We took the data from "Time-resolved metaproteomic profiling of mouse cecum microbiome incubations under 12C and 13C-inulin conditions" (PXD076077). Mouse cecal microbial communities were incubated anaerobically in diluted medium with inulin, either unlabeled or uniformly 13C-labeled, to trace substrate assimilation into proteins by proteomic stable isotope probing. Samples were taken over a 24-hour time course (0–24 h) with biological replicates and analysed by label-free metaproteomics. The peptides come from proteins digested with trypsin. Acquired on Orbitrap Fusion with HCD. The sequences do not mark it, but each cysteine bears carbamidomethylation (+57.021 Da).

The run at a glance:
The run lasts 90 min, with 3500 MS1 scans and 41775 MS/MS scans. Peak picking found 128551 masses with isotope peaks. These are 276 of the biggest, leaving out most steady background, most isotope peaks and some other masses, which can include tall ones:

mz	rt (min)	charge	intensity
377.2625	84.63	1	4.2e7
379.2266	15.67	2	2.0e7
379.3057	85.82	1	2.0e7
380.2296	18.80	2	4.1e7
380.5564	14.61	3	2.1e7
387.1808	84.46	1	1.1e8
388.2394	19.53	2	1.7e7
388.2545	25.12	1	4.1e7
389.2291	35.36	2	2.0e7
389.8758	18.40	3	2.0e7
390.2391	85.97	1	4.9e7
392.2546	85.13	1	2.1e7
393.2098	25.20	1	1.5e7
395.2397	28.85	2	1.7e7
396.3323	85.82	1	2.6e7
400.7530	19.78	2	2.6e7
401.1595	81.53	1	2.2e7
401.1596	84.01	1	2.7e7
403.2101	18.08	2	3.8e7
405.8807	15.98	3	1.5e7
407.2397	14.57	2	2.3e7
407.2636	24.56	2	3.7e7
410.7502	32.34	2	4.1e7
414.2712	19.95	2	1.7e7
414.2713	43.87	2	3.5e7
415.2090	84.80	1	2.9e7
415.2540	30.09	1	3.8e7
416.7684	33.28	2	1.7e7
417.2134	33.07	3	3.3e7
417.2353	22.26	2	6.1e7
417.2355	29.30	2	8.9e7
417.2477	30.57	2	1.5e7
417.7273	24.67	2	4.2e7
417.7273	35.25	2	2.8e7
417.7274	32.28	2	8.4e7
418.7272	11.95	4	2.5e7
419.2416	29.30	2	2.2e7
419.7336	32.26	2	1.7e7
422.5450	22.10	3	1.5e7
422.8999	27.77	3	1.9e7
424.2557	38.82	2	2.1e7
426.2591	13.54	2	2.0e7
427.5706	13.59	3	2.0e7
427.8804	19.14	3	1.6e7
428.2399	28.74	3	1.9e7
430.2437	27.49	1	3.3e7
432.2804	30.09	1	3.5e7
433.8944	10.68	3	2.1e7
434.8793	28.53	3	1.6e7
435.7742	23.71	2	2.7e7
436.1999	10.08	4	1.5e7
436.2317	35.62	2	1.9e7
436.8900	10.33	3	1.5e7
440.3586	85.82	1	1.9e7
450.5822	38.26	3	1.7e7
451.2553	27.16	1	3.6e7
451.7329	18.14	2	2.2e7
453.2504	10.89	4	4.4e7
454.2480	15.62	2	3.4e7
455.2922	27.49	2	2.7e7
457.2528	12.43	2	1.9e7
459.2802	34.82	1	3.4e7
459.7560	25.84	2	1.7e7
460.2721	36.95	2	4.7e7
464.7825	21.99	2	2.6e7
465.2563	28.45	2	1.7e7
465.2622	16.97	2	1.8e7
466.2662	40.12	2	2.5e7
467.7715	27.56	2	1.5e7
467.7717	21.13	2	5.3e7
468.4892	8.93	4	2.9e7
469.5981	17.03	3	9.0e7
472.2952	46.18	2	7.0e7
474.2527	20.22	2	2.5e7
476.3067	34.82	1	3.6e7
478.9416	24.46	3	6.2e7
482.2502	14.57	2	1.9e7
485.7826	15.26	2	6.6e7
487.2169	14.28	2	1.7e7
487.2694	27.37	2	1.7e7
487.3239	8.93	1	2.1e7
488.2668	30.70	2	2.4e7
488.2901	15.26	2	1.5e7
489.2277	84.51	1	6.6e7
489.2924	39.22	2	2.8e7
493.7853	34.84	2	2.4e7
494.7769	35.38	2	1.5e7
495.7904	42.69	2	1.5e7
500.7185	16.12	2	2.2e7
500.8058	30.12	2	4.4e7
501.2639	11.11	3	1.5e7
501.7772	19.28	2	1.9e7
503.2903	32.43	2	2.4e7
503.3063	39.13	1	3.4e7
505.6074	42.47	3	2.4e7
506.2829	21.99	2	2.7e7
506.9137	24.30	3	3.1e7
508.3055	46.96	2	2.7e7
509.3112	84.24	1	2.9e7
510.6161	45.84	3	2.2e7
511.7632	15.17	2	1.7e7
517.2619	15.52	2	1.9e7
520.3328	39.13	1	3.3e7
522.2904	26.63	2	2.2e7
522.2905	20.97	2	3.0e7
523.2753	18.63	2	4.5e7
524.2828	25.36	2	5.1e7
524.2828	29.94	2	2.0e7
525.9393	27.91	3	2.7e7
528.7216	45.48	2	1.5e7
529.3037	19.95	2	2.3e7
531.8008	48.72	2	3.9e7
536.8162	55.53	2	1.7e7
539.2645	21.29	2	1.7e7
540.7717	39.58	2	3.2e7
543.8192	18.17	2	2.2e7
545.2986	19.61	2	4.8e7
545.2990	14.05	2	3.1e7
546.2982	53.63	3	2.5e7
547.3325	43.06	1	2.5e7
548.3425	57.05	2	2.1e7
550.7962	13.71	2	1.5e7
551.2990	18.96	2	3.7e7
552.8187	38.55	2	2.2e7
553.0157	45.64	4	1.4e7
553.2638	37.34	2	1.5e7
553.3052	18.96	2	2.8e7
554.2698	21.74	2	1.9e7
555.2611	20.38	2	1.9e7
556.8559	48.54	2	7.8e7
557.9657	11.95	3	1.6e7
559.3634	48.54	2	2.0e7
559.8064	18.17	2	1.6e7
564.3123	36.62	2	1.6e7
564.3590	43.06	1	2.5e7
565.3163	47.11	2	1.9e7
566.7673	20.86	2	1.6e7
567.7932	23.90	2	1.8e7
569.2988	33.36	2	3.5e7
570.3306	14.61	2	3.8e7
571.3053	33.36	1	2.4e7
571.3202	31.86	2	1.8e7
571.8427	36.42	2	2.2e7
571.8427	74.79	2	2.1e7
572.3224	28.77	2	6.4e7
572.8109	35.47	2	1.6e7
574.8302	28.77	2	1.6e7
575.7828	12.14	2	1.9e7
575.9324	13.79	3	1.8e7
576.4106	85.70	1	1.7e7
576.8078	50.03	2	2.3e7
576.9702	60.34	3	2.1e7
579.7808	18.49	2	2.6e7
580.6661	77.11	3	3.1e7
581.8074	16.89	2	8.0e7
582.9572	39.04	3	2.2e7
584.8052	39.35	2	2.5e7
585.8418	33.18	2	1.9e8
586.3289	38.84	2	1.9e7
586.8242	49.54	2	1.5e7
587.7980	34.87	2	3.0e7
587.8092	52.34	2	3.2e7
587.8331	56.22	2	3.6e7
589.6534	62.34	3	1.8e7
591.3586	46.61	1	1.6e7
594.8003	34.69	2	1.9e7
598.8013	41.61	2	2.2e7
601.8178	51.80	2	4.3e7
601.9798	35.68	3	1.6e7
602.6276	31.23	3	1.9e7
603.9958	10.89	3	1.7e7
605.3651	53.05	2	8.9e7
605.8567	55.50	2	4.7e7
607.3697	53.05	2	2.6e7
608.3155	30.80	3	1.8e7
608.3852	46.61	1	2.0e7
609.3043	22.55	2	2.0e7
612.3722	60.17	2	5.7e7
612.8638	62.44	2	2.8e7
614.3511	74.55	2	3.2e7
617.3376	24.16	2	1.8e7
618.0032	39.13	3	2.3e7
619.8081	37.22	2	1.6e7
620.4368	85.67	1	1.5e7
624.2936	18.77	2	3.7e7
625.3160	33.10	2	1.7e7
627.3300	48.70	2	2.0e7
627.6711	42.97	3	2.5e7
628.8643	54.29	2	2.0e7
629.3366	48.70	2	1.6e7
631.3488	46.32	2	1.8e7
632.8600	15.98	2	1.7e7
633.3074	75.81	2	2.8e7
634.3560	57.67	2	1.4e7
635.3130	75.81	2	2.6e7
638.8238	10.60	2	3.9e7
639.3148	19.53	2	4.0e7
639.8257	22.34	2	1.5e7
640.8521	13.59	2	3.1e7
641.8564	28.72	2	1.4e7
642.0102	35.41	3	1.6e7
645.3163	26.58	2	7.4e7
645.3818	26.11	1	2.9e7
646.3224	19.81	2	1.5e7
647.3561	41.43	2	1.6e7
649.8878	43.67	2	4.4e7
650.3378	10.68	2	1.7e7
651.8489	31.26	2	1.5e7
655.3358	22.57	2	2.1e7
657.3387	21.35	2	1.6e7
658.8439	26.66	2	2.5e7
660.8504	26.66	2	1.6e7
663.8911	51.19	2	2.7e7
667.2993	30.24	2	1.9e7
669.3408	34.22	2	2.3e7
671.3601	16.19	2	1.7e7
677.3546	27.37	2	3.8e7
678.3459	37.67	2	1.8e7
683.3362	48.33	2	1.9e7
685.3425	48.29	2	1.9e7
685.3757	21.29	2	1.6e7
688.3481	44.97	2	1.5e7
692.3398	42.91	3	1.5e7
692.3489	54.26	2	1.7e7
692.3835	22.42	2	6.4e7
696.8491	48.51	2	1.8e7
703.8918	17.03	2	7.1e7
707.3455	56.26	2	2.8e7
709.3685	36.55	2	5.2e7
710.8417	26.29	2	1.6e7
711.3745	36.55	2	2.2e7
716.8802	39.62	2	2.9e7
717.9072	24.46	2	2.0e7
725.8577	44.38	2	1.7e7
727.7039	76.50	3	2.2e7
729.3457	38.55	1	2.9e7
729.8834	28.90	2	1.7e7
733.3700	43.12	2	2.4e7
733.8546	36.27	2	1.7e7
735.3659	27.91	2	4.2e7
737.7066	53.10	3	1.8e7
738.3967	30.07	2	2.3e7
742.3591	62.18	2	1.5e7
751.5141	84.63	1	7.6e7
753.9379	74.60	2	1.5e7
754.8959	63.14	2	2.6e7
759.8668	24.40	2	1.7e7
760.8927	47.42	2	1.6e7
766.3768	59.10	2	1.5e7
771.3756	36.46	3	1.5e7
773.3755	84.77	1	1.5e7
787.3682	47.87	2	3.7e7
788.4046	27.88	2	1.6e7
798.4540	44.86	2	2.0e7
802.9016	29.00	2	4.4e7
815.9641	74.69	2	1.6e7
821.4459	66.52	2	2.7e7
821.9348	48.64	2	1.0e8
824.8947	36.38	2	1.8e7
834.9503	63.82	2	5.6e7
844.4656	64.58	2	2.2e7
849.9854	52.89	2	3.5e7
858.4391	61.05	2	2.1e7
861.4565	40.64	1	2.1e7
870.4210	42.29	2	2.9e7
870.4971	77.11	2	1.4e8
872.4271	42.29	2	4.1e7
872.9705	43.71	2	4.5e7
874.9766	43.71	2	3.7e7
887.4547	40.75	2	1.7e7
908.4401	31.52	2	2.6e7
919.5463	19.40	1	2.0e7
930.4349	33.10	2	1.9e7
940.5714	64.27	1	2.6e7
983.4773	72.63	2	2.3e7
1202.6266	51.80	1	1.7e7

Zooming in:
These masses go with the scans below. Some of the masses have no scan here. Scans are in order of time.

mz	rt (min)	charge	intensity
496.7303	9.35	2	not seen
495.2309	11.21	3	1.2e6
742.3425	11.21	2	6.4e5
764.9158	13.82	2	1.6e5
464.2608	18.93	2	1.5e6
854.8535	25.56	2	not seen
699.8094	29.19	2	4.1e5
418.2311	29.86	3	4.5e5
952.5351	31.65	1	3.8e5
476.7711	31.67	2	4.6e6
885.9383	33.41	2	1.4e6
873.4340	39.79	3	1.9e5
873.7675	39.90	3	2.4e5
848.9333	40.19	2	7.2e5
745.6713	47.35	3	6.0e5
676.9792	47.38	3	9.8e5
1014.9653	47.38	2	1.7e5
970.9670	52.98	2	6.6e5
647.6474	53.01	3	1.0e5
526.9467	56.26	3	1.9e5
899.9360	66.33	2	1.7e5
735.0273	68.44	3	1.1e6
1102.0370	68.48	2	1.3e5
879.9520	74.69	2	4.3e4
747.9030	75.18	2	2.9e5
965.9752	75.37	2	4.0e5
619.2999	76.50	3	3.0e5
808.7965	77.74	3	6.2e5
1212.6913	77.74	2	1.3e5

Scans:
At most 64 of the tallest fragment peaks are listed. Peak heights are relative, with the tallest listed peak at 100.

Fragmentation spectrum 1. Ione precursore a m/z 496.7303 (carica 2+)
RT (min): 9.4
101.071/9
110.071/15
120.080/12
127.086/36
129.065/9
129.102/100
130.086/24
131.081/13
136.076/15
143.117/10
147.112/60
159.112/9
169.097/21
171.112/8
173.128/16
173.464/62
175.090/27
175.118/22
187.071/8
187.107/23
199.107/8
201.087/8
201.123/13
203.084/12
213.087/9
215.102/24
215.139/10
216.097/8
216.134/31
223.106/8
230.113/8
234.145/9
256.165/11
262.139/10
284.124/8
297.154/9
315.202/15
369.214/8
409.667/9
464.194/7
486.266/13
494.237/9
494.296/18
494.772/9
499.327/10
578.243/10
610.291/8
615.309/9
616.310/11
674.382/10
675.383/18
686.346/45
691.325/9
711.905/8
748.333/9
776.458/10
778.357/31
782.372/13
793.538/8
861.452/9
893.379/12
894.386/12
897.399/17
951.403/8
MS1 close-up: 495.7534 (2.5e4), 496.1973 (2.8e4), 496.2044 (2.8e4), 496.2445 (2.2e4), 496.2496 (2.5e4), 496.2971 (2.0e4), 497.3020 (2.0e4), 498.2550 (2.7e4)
Sequence: VDSINDSDK 99%
Identified fragments: 129.10 -> y1-H2O+; 147.11 -> y1+; 778.36 -> y7+; 130.09 -> y1-NH3+; 215.10 -> b2+; 187.11 -> a2+; 894.39 -> y8+ 13C; 893.38 -> y8+; 578.24 -> y5+; 262.14 -> y2+; 691.33 -> y6+; 284.12 -> b3-H2O+; 464.19 -> y4+

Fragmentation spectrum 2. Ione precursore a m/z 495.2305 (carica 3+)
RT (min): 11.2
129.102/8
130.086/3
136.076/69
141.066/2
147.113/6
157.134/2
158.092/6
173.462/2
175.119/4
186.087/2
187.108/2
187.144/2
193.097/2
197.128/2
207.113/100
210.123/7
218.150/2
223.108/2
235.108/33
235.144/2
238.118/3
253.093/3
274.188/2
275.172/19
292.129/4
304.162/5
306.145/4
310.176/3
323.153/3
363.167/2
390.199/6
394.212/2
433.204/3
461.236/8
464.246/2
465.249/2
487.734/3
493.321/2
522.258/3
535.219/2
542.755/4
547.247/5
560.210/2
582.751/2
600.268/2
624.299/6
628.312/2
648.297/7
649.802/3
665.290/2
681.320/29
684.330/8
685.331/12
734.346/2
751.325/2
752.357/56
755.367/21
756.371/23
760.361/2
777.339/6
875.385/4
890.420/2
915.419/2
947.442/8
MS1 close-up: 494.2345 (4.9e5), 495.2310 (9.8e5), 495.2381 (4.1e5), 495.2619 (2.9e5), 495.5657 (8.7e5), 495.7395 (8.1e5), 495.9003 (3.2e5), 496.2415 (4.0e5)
Sequence: NAVDHGIETNEER 90%
Identified fragments: 947.44 -> y8+; 648.30 -> y5+; 777.34 -> y6+; 158.09 -> a2+; 547.25 -> y4+; 304.16 -> y2+; 542.76 -> y9++; 175.12 -> y1+; 433.20 -> y3+; 649.80 -> y11++; 186.09 -> b2+; 600.27 -> y10++; 890.42 -> y7+

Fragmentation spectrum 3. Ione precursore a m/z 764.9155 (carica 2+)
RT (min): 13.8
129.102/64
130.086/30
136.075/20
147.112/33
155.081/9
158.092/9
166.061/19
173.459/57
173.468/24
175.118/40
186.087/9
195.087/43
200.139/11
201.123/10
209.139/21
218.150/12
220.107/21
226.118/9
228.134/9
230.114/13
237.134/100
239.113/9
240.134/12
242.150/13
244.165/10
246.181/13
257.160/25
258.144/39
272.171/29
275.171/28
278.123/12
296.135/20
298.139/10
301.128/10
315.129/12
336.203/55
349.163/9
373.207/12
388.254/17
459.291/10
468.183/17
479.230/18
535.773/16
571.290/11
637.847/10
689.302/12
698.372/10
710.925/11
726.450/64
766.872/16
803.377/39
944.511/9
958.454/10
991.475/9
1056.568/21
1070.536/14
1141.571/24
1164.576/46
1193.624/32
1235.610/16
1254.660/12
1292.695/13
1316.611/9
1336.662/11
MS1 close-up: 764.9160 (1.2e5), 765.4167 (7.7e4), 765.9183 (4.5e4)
Sequence: VHVHTNDPGLAIQK 99%
Identified fragments: 237.13 -> b2+; 129.10 -> y1-H2O+; 726.45 -> y7+; 336.20 -> b3+; 258.14 -> y2-NH3+; 803.38 -> b7+; 147.11 -> y1+; 1193.62 -> y11+; 130.09 -> y1-NH3+; 275.17 -> y2+; 257.16 -> y2-H2O+; 1141.57 -> b11+; 209.14 -> a2+; 1056.57 -> y10+; 479.23 -> b9++; 388.25 -> y3+; 468.18 -> int(HTND); 535.77 -> b10++; 1070.54 -> b10+; 1292.70 -> y12+; 242.15 -> int(IQ); 1254.66 -> b12+; 571.29 -> b11++; 459.29 -> y4+; 637.85 -> y12-H2O++; 239.11 -> int(HT); 155.08 -> int(PG)

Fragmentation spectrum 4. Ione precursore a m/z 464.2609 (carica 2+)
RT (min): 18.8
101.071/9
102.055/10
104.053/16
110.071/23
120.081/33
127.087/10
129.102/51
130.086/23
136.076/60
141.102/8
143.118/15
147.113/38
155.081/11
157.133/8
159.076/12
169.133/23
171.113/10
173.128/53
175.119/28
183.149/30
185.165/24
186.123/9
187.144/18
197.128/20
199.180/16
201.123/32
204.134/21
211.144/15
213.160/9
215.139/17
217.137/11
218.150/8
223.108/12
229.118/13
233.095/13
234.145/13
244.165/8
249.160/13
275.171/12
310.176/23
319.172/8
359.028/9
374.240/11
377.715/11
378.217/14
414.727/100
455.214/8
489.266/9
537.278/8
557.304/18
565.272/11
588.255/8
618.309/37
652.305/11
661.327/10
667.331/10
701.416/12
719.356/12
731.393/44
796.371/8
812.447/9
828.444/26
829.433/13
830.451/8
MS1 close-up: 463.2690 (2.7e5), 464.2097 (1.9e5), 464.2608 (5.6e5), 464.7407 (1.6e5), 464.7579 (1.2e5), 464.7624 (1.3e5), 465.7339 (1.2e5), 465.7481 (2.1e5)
Sequence: VPLEN(deam)VAGK 99%
Identified fragments: 414.73 -> y8++; 129.10 -> y1-H2O+; 731.39 -> y7+; 147.11 -> y1+; 618.31 -> y6+; 828.44 -> y8+; 130.09 -> y1-NH3+; 169.13 -> a2+; 204.13 -> y2+; 197.13 -> b2+; 275.17 -> y3+; 374.24 -> y4+; 102.06 -> immonium E; 186.12 -> y2-H2O+; 489.27 -> y5+; 455.21 -> int(PLEN(deam))

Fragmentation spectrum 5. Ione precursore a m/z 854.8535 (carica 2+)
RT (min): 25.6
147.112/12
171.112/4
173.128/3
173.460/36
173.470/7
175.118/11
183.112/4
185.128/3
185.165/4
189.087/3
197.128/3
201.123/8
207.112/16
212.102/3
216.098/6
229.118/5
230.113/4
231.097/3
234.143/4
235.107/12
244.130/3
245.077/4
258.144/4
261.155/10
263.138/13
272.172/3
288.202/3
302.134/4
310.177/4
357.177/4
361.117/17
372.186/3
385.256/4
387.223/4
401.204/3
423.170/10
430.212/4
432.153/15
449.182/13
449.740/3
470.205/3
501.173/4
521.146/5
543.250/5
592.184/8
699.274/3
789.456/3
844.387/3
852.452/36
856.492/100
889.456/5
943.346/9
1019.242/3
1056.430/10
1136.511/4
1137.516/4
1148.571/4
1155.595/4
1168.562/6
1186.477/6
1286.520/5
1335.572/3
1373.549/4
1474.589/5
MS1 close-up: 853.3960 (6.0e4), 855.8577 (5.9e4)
Sequence: AYTSTELDENDCYK 99%
Identified fragments: 207.11 -> a2+; 147.11 -> y1+; 235.11 -> b2+; 1056.43 -> y8+; 943.35 -> y7+; 1474.59 -> y12+; 1286.52 -> y10+; 1373.55 -> y11+; 310.18 -> y2+; 699.27 -> y5+; 470.21 -> y3+

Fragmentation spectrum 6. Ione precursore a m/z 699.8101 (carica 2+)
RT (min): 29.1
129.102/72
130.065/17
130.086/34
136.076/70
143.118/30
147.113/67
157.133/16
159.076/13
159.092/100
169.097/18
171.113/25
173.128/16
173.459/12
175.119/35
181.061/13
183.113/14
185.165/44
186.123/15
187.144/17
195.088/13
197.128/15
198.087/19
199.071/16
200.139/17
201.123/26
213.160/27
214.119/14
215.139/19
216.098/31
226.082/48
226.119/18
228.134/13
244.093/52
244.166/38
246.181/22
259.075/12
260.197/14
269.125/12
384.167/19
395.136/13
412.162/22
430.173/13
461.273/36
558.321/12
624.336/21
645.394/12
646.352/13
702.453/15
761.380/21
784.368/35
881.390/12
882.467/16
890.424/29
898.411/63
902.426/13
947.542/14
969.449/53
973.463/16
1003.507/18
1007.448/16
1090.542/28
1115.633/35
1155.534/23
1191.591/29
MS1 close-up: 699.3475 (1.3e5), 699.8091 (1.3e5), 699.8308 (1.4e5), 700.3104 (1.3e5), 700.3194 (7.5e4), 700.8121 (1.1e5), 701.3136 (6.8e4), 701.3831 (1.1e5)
Sequence: ENWANCYSQVK 99%
Identified fragments: 159.09 -> immonium W; 129.10 -> y1-H2O+; 136.08 -> immonium Y; 147.11 -> y1+; 898.41 -> y7+; 969.45 -> y8+; 244.09 -> b2+; 226.08 -> b2-H2O+; 461.27 -> y4+; 784.37 -> y6+; 130.09 -> y1-NH3+; 216.10 -> a2+; 1155.53 -> y9+; 246.18 -> y2+; 412.16 -> b3-H2O+; 624.34 -> y5+; 200.14 -> int(QV-CO); 228.13 -> int(QV); 430.17 -> b3+; 881.39 -> y7-NH3+

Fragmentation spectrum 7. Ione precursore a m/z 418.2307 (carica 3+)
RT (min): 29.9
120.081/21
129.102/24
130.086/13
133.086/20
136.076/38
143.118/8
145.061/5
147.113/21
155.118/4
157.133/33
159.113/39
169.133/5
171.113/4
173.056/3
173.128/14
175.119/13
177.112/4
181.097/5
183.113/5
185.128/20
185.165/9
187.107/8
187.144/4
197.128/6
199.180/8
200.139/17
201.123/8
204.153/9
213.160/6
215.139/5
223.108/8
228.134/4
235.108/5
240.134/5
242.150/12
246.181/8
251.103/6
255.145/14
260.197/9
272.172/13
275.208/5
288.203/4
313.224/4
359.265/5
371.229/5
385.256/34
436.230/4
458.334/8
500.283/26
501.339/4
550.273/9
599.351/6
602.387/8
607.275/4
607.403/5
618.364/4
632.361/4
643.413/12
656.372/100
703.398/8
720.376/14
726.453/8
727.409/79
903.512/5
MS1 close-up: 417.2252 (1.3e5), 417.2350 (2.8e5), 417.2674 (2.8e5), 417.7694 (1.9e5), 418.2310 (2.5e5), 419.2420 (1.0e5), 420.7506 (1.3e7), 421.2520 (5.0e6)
Sequence: SVYSIADIEKK 99%
Identified fragments: 159.11 -> a2+; 136.08 -> immonium Y; 129.10 -> y1-H2O+; 147.11 -> y1+; 130.09 -> y1-NH3+; 703.40 -> y6+; 187.11 -> b2+; 275.21 -> y2+; 903.51 -> y8+; 632.36 -> y5+

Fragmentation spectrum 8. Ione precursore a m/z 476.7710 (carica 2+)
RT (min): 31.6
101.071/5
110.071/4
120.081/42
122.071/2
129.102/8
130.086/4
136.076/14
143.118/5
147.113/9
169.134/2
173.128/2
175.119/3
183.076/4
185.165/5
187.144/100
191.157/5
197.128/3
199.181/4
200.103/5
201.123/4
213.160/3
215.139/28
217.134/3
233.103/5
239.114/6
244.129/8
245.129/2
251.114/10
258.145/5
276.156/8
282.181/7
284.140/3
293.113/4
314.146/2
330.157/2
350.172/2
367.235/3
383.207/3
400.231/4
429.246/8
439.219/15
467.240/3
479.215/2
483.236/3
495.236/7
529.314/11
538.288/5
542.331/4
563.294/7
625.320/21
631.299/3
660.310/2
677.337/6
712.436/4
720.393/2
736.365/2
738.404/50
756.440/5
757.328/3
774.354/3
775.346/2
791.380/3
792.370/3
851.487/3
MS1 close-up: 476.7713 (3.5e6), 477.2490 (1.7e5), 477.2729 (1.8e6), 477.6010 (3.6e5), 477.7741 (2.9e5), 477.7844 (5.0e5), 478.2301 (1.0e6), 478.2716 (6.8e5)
Sequence: TLLSVYEK 99%
Identified fragments: 187.14 -> a2+; 738.40 -> y6+; 215.14 -> b2+; 625.32 -> y5+; 439.22 -> y3+; 136.08 -> immonium Y; 147.11 -> y1+; 129.10 -> y1-H2O+; 276.16 -> y2+; 538.29 -> y4+; 258.15 -> y2-H2O+; 293.11 -> int(YE); 130.09 -> y1-NH3+; 201.12 -> int(LS); 197.13 -> b2-H2O+; 851.49 -> y7+; 720.39 -> y6-H2O+; 479.22 -> int(SVYE); 350.17 -> int(SVY); 173.13 -> int(LS-CO)

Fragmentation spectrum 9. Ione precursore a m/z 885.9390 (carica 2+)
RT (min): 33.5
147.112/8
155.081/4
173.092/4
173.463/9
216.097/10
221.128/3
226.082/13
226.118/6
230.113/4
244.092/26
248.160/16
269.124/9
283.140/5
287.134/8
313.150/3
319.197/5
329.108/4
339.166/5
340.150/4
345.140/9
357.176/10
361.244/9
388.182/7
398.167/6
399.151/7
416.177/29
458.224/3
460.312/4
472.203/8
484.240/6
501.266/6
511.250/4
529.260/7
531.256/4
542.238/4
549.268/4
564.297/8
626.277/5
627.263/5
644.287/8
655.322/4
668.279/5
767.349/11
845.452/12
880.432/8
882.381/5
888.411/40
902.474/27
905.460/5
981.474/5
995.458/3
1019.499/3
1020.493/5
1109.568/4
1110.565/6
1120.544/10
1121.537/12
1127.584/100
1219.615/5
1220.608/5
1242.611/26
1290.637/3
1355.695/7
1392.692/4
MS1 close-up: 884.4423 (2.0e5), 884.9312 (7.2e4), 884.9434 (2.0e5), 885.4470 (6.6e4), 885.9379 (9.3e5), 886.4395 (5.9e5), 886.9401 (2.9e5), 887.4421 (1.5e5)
Sequence: ATNELDPQGPCQVITK 99%
Identified fragments: 1127.58 -> y10+; 416.18 -> b4+; 902.47 -> y8+; 244.09 -> int(NE); 1242.61 -> y11+; 248.16 -> y2+; 226.08 -> int(NE-H2O); 845.45 -> y7+; 357.18 -> int(NEL); 216.10 -> int(TN); 361.24 -> y3+; 269.12 -> b3-H2O+; 345.14 -> int(TNE); 287.13 -> b3+; 644.29 -> b6+; 564.30 -> y10++; 147.11 -> y1+; 472.20 -> int(NELD); 388.18 -> a4+; 399.15 -> b4-NH3+; 1355.70 -> y12+; 529.26 -> b5+; 501.27 -> a5+; 398.17 -> b4-H2O+; 226.12 -> int(PQ); 1110.57 -> y10-NH3+; 668.28 -> int(PQGPCQ); 626.28 -> b6-H2O+; 283.14 -> int(PQG); 339.17 -> int(NEL-H2O); 627.26 -> b6-NH3+; 511.25 -> b5-H2O+; 173.09 -> b2+; 460.31 -> y4+; 1109.57 -> y10-H2O+; 155.08 -> b2-H2O+; 458.22 -> int(TNEL)

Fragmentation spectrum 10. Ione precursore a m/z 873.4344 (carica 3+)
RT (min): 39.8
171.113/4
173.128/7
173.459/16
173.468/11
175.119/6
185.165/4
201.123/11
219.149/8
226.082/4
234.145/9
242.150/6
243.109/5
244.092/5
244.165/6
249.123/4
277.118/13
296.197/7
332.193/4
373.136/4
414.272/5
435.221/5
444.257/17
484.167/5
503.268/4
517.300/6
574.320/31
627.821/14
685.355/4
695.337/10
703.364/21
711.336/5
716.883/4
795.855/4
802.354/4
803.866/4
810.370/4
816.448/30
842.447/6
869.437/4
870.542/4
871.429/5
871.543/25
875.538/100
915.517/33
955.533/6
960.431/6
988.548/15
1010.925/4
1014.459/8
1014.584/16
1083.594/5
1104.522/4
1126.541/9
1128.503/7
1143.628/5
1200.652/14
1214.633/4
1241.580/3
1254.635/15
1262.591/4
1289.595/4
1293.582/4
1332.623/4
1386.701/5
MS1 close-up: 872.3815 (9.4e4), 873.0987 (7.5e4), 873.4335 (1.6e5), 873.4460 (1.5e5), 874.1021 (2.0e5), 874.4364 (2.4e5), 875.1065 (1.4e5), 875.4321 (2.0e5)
Sequence: ISIDTSKGEEDNQGEVVIEGPSVSK selected as M+1 90%
Identified fragments: 915.52 -> y9+; 574.32 -> y6+; 816.45 -> y8+; 703.36 -> y7+; 1014.58 -> y10+; 1200.65 -> y12+; 201.12 -> b2+; 234.15 -> y2+; 296.20 -> b3-H2O+; 173.13 -> a2+; 517.30 -> y5+; 1143.63 -> y11+; 685.36 -> y7-H2O+; 1289.60 -> b12+; 802.35 -> b15++

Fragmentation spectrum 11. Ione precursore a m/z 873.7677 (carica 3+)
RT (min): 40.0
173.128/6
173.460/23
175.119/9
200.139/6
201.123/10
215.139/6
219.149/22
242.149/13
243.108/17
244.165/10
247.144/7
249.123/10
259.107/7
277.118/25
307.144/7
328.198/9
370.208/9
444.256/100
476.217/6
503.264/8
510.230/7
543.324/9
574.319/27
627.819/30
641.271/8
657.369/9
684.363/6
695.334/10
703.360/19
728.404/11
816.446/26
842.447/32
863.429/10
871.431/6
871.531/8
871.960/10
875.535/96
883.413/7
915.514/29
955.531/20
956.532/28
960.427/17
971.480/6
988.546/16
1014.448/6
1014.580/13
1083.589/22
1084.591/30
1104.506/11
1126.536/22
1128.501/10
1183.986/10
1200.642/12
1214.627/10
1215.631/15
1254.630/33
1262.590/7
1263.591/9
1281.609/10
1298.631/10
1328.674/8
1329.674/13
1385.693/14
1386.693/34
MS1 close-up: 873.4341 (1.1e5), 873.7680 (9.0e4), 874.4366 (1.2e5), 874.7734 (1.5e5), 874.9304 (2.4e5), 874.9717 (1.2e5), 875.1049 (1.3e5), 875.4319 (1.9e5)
Sequence: ISIDTSKGEEDNQGEVVIEGPSVSK selected as M+2 90%
Identified fragments: 915.51 -> y9+; 574.32 -> y6+; 816.45 -> y8+; 703.36 -> y7+; 1014.58 -> y10+; 1200.64 -> y12+; 201.12 -> b2+; 173.13 -> a2+

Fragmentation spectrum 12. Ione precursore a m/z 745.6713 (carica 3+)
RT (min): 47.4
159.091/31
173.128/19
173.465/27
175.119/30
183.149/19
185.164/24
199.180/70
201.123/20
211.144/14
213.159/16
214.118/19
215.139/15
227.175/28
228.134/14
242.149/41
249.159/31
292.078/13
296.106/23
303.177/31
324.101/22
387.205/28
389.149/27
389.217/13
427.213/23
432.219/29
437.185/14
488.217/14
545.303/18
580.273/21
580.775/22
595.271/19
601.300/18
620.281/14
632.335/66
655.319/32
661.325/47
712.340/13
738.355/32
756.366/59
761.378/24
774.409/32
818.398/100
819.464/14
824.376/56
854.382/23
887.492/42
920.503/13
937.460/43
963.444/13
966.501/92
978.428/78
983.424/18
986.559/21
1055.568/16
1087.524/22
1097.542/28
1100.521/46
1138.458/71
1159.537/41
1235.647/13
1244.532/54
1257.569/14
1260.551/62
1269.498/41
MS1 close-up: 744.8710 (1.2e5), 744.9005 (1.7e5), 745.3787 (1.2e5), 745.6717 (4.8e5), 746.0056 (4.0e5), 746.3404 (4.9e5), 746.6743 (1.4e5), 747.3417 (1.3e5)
Sequence: AFEHGLTPIMCCGESLEQR 99%
Identified fragments: 818.40 -> y7+; 966.50 -> b9+; 978.43 -> y8+; 1138.46 -> y9+; 632.34 -> y5+; 756.37 -> b7+; 1269.50 -> y10+; 738.36 -> b7-H2O+; 655.32 -> b6+; 303.18 -> y2+; 175.12 -> y1+; 432.22 -> y3+; 1097.54 -> b10+; 761.38 -> y6+; 427.21 -> b8++; 545.30 -> y4+; 620.28 -> b11-H2O++; 1257.57 -> b11+

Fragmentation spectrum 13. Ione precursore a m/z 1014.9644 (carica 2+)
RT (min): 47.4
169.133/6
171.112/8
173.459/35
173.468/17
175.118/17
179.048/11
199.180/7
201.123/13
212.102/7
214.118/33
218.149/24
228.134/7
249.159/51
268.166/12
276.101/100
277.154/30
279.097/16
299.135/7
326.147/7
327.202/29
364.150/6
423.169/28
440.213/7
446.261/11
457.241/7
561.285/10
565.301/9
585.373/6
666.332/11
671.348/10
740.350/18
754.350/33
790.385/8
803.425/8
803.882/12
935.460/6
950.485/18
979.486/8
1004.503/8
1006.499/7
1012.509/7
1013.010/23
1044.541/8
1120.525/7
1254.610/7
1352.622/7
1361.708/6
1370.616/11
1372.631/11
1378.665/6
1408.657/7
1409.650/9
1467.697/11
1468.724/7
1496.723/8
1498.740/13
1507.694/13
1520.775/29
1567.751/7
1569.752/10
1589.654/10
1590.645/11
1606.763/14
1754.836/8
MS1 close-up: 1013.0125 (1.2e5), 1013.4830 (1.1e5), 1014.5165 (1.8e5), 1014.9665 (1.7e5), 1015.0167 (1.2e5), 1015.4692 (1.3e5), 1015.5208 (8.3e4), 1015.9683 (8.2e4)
Sequence: VNLIGEHTDYNGGHVFPC 99%
Identified fragments: 276.10 -> y2+; 214.12 -> b2+; 754.35 -> b14++; 327.20 -> b3+; 423.17 -> y3+; 1606.76 -> b15+; 1507.69 -> b14+; 803.88 -> b15++; 1370.62 -> b13+; 1590.65 -> y14+ 13C; 179.05 -> y1+; 1589.65 -> y14+; 979.49 -> b9+; 1352.62 -> b13-H2O+

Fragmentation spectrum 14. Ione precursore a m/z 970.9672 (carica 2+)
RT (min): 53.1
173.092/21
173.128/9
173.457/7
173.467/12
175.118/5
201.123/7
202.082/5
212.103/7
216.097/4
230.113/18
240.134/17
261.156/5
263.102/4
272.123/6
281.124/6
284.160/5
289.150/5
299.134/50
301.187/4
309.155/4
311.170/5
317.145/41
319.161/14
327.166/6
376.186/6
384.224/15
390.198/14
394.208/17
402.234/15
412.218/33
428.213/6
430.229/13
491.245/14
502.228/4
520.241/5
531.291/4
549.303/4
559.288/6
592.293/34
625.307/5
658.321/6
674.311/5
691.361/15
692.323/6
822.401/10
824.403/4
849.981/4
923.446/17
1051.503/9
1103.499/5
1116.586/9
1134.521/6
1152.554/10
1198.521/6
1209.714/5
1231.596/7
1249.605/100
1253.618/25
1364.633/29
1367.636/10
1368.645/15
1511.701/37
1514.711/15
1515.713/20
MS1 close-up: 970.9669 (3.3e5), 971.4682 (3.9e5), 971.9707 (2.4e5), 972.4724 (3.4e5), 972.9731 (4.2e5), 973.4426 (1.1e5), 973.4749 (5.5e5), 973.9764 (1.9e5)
Sequence: TAGSIFDPTQTMVTTAGDK 99%
Identified fragments: 1249.61 -> y12+; 299.13 -> b4-H2O+; 317.15 -> b4+; 1511.70 -> y14+; 592.29 -> y6+; 412.22 -> b5-H2O+; 1364.63 -> y13+; 173.09 -> b2+; 230.11 -> b3+; 923.45 -> y9+; 691.36 -> y7+; 402.23 -> a5+; 319.16 -> y3+; 491.25 -> y5+; 390.20 -> y4+; 430.23 -> b5+; 822.40 -> y8+; 1152.55 -> y11+; 1051.50 -> y10+; 173.13 -> int(SI-CO); 201.12 -> int(SI); 1231.60 -> y12-H2O+; 212.10 -> b3-H2O+; 559.29 -> b6-H2O+; 327.17 -> int(PTQ); 658.32 -> int(PTQTMV); 692.32 -> b7+; 376.19 -> int(IFD); 428.21 -> int(PTQT); 625.31 -> y12++; 674.31 -> b7-H2O+; 289.15 -> a4+; 309.16 -> int(PTQ-H2O); 216.10 -> int(AGS); 263.10 -> int(FD)

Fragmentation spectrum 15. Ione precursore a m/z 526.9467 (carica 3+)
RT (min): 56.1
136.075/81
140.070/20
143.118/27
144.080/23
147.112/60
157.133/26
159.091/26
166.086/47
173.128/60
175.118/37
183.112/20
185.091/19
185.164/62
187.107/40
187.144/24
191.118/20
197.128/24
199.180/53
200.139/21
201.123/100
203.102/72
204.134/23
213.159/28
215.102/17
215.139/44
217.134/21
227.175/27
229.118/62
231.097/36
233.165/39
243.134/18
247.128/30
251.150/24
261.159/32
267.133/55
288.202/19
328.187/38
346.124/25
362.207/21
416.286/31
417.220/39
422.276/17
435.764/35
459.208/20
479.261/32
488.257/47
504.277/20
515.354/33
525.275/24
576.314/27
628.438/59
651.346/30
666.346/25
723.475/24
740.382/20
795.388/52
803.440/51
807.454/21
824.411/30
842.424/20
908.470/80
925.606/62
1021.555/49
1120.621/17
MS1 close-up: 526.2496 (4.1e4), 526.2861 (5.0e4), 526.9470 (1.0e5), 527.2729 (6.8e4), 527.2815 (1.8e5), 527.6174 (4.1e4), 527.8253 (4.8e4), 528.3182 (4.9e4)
Sequence: EDTIVIEDALYAVK 50%; alternatively other 50%
Identified fragments: 136.08 -> immonium Y; 908.47 -> y8+; 147.11 -> y1+; 1021.56 -> y9+; 346.12 -> b3+; 459.21 -> b4+; 1120.62 -> y10+

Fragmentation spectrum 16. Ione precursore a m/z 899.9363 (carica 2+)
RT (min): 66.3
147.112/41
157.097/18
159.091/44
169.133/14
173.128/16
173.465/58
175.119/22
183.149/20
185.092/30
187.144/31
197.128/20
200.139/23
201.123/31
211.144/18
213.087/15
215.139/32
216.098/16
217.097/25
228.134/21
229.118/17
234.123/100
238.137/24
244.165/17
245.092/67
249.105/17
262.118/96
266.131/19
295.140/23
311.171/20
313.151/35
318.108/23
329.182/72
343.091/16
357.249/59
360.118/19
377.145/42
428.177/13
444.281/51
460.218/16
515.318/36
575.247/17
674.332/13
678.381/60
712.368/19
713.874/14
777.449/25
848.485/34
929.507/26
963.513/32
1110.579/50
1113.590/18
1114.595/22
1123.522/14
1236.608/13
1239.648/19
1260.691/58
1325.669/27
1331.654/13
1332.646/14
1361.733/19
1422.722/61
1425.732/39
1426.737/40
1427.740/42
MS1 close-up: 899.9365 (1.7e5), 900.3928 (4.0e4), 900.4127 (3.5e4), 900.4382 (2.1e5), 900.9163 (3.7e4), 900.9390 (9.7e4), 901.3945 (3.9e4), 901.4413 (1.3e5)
Sequence: NFDPSQFDAVYASPLK 99%
Identified fragments: 234.12 -> a2+; 262.12 -> b2+; 245.09 -> b2-NH3+; 1422.72 -> y13+; 678.38 -> y6+; 357.25 -> y3+; 444.28 -> y4+; 1110.58 -> y10+; 377.15 -> b3+; 147.11 -> y1+; 515.32 -> y5+; 313.15 -> int(PSQ); 848.49 -> y8+; 963.51 -> y9+; 185.09 -> int(PS); 1325.67 -> y12+; 777.45 -> y7+; 295.14 -> int(PSQ-H2O); 183.15 -> int(PL-CO); 360.12 -> b3-NH3+; 157.10 -> int(PS-CO); 211.14 -> int(PL); 575.25 -> int(PSQFD); 460.22 -> int(PSQF); 216.10 -> int(SQ); 213.09 -> int(DP); 428.18 -> int(DPSQ)

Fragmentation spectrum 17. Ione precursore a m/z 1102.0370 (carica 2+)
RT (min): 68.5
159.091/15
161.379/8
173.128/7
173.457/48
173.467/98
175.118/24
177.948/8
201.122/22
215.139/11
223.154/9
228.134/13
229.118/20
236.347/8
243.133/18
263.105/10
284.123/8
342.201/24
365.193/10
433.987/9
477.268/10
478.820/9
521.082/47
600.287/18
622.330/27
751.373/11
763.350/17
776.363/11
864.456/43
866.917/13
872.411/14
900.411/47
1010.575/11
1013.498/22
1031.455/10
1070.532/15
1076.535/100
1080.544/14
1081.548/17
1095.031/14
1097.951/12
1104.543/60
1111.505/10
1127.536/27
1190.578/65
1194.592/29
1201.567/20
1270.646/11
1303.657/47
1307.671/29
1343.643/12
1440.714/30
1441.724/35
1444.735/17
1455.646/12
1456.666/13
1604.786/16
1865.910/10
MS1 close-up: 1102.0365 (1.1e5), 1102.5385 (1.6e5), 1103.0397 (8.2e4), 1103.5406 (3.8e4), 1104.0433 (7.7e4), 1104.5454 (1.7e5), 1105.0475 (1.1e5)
Sequence: DLIEEYHLNPDLEGYNLR 99%
Identified fragments: 1076.54 -> y9+; 1190.58 -> y10+; 900.41 -> b7+; 1303.66 -> y11+; 864.46 -> y7+; 1441.72 -> y12+ 13C; 1440.71 -> y12+; 622.33 -> y5+; 1127.54 -> b9+; 342.20 -> b3+; 175.12 -> y1+; 1013.50 -> b8+; 201.12 -> a2+; 229.12 -> b2+; 243.13 -> int(IE); 600.29 -> b5+; 763.35 -> b6+; 872.41 -> a7+; 866.92 -> y14++; 228.13 -> int(LN); 751.37 -> y6+; 215.14 -> int(IE-CO); 365.19 -> int(HLN)

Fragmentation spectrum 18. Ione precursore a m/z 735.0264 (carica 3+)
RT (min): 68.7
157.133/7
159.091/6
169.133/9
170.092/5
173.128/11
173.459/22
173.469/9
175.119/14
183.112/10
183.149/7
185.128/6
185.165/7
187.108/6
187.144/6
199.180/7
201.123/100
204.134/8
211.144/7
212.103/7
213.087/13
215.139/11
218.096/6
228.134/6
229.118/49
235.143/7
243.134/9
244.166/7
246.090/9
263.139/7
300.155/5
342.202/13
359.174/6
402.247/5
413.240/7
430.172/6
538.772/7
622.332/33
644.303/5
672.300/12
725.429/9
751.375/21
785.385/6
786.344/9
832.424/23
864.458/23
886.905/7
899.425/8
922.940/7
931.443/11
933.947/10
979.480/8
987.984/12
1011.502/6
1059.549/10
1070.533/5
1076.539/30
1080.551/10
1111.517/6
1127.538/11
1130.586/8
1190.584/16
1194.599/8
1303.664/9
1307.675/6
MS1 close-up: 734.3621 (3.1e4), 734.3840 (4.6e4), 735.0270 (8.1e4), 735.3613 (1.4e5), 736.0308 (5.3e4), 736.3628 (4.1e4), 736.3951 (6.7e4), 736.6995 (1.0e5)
The same neutral mass as scan 17, in a different charge state and at about the same time. Recurring here: scan 17's b9+, y1+, y5+, y6+, y7+, y9+, y10+ and y11+.
Sequence: DLIEEYHLNPDLEGYNLR 99%
Identified fragments: 201.12 -> a2+; 229.12 -> b2+; 622.33 -> y5+; 1076.54 -> y9+; 864.46 -> y7+; 751.38 -> y6+; 1190.58 -> y10+; 175.12 -> y1+; 213.09 -> int(PD); 342.20 -> b3+; 987.98 -> y16++; 931.44 -> y15++; 215.14 -> int(IE-CO); 1127.54 -> b9+; 243.13 -> int(IE); 1303.66 -> y11+; 979.48 -> y8+; 212.10 -> int(NP); 538.77 -> y9++; 430.17 -> int(EYH); 228.13 -> int(LN); 300.16 -> int(LEG); 402.25 -> y3+

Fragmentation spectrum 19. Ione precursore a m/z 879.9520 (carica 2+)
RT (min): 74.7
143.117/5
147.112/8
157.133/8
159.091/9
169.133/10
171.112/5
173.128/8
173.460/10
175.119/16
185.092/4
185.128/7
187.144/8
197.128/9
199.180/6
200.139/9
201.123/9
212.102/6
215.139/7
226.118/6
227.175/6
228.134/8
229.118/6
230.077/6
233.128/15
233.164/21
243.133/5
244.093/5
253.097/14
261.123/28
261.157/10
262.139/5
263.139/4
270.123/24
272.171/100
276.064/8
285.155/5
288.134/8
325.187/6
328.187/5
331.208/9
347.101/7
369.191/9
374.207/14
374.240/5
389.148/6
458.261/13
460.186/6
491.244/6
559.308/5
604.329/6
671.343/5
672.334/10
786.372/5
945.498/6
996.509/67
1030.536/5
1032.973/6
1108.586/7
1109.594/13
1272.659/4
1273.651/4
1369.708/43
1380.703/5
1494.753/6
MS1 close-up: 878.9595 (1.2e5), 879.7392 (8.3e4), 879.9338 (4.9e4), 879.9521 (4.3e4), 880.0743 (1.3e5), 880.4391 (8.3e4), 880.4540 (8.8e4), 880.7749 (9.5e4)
Sequence: WTVPYLPINPEDVGR selected as M+3 90%
Identified fragments: 996.51 -> y9+; 1369.71 -> y12+; 270.12 -> b2-H2O+; 175.12 -> y1+; 374.21 -> int(PYL); 1109.59 -> y10+; 672.33 -> y6+; 331.21 -> y3+; 159.09 -> immonium W; 369.19 -> b3-H2O+; 288.13 -> b2+; 325.19 -> int(PIN); 786.37 -> y7+; 1272.66 -> y11+

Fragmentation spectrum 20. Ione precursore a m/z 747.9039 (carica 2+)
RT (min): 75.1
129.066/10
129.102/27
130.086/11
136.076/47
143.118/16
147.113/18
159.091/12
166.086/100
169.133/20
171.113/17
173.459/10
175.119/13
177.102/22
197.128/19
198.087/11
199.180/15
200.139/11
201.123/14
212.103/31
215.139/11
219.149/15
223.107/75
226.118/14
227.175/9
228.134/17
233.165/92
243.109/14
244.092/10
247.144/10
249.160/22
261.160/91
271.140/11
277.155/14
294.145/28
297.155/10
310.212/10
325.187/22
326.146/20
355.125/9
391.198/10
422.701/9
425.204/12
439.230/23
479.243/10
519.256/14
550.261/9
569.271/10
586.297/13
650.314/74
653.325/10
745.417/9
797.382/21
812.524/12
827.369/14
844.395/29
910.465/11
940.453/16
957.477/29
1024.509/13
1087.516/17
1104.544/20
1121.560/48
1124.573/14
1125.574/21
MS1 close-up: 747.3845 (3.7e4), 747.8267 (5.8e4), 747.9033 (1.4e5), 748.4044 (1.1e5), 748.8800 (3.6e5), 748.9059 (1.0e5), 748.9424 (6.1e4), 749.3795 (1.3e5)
Sequence: LFIPNLFPQYDK 99%
Identified fragments: 233.17 -> a2+; 261.16 -> b2+; 650.31 -> y5+; 1121.56 -> y9+; 136.08 -> immonium Y; 129.10 -> y1-H2O+; 325.19 -> int(IPN); 797.38 -> y6+; 1104.54 -> y9-NH3+; 147.11 -> y1+; 1024.51 -> y8+; 425.20 -> y3+; 910.47 -> y7+; 130.09 -> y1-NH3+

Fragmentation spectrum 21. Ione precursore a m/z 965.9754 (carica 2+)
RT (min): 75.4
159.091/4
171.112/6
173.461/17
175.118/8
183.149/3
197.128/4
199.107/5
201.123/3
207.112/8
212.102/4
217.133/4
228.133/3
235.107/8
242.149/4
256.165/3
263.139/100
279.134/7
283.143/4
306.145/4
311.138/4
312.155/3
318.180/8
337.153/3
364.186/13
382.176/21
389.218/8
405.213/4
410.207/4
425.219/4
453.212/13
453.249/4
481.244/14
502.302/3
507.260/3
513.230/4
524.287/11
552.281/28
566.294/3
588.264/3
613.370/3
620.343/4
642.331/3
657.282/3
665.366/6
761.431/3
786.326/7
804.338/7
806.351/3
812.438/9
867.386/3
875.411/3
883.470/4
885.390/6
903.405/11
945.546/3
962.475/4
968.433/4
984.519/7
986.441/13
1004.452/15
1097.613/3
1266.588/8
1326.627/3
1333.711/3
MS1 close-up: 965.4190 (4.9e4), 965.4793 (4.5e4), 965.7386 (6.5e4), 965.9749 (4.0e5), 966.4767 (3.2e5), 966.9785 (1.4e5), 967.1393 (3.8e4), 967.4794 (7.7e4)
Sequence: AYFVAIPTSSGTGSEVTPF 90%
Identified fragments: 263.14 -> y2+; 552.28 -> b5+; 382.18 -> b3+; 481.24 -> b4+; 364.19 -> y3+; 524.29 -> a5+; 318.18 -> int(FVA); 207.11 -> a2+; 1266.59 -> y13+; 235.11 -> b2+; 665.37 -> b6+; 171.11 -> int(VA); 199.11 -> int(PT); 453.25 -> a4+; 311.14 -> int(YF); 283.14 -> int(YF-CO); 410.21 -> int(YFV); 201.12 -> int(VT)

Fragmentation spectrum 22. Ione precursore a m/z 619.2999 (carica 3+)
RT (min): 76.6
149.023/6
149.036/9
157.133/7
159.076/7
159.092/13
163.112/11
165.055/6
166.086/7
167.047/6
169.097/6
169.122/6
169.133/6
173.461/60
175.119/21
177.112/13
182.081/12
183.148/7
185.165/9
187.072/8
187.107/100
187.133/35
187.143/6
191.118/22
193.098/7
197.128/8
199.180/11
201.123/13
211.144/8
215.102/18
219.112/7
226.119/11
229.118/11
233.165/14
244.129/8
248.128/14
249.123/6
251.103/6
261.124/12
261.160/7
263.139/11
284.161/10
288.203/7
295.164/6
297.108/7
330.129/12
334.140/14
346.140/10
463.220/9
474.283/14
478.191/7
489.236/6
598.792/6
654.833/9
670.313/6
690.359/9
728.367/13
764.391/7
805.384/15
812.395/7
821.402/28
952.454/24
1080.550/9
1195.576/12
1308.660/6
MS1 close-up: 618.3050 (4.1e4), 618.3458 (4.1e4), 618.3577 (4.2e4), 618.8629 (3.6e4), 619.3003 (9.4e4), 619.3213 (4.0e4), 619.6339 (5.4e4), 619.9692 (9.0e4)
Sequence: DVDAFLEKFDSDWLR 99%
Identified fragments: 187.11 -> a2+; 821.40 -> y13++; 175.12 -> y1+; 215.10 -> b2+; 474.28 -> y3+; 334.14 -> int(DAF); 159.09 -> immonium W; 728.37 -> y11++; 1195.58 -> y9+; 330.13 -> b3+; 654.83 -> y10++; 288.20 -> y2+; 812.40 -> y13-H2O++; 1308.66 -> y10+

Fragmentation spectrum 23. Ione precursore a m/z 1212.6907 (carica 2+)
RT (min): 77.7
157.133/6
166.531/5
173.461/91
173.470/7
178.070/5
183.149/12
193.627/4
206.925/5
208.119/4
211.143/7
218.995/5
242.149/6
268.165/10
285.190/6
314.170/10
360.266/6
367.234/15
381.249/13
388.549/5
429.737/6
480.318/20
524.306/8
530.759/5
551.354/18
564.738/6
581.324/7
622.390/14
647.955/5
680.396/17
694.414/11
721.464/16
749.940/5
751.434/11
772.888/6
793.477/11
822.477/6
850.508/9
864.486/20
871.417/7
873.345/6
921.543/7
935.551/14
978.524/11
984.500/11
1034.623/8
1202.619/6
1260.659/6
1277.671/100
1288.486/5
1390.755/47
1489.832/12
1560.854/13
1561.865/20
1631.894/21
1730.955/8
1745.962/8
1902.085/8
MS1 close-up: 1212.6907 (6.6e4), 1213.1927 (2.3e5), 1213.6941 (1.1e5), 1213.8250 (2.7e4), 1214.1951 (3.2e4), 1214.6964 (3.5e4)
Sequence: IAEPIGVIAAVIPTTNPTSTAIFK 90%
Identified fragments: 1277.67 -> y12+; 1390.76 -> y13+; 1631.89 -> y16+; 1561.87 -> y15+ 13C; 480.32 -> int(PIGVI); 864.49 -> y8+; 551.35 -> int(PIGVIA); 680.40 -> b7+; 367.23 -> int(PIGV); 935.55 -> b10+; 1560.85 -> y15+; 381.25 -> int(AVIP); 1489.83 -> y14+; 183.15 -> int(PI-CO); 793.48 -> b8+; 978.52 -> y9+; 314.17 -> b3+; 268.17 -> int(PIG); 524.31 -> b5+; 1034.62 -> b11+; 581.32 -> b6+; 211.14 -> int(PI); 242.15 -> int(AAV); 157.13 -> a2+

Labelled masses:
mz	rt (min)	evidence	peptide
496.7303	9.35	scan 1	VDSINDSDK
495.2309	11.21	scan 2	NAVDHGIETNEER
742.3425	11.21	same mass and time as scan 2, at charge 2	NAVDHGIETNEER
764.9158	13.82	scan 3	VHVHTNDPGLAIQK
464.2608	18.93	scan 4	VPLEN(deam)VAGK
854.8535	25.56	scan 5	AYTSTELDENDCYK
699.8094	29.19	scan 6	ENWANCYSQVK
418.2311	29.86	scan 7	SVYSIADIEKK
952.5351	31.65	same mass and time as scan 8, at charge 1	TLLSVYEK
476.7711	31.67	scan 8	TLLSVYEK
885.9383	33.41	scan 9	ATNELDPQGPCQVITK
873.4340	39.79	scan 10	ISIDTSKGEEDNQGEVVIEGPSVSK selected as M+1
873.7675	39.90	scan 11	ISIDTSKGEEDNQGEVVIEGPSVSK selected as M+2
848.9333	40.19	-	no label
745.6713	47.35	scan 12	AFEHGLTPIMCCGESLEQR
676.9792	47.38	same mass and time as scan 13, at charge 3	VNLIGEHTDYNGGHVFPC
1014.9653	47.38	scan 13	VNLIGEHTDYNGGHVFPC
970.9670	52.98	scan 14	TAGSIFDPTQTMVTTAGDK
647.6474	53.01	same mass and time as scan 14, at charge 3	TAGSIFDPTQTMVTTAGDK
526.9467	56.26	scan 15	EDTIVIEDALYAVK (only a guess)
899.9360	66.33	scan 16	NFDPSQFDAVYASPLK
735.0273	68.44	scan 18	DLIEEYHLNPDLEGYNLR
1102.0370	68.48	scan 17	DLIEEYHLNPDLEGYNLR
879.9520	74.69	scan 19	WTVPYLPINPEDVGR selected as M+3
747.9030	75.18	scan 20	LFIPNLFPQYDK
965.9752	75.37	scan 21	AYFVAIPTSSGTGSEVTPF
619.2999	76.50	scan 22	DVDAFLEKFDSDWLR
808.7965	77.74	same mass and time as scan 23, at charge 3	IAEPIGVIAAVIPTTNPTSTAIFK
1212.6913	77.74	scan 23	IAEPIGVIAAVIPTTNPTSTAIFK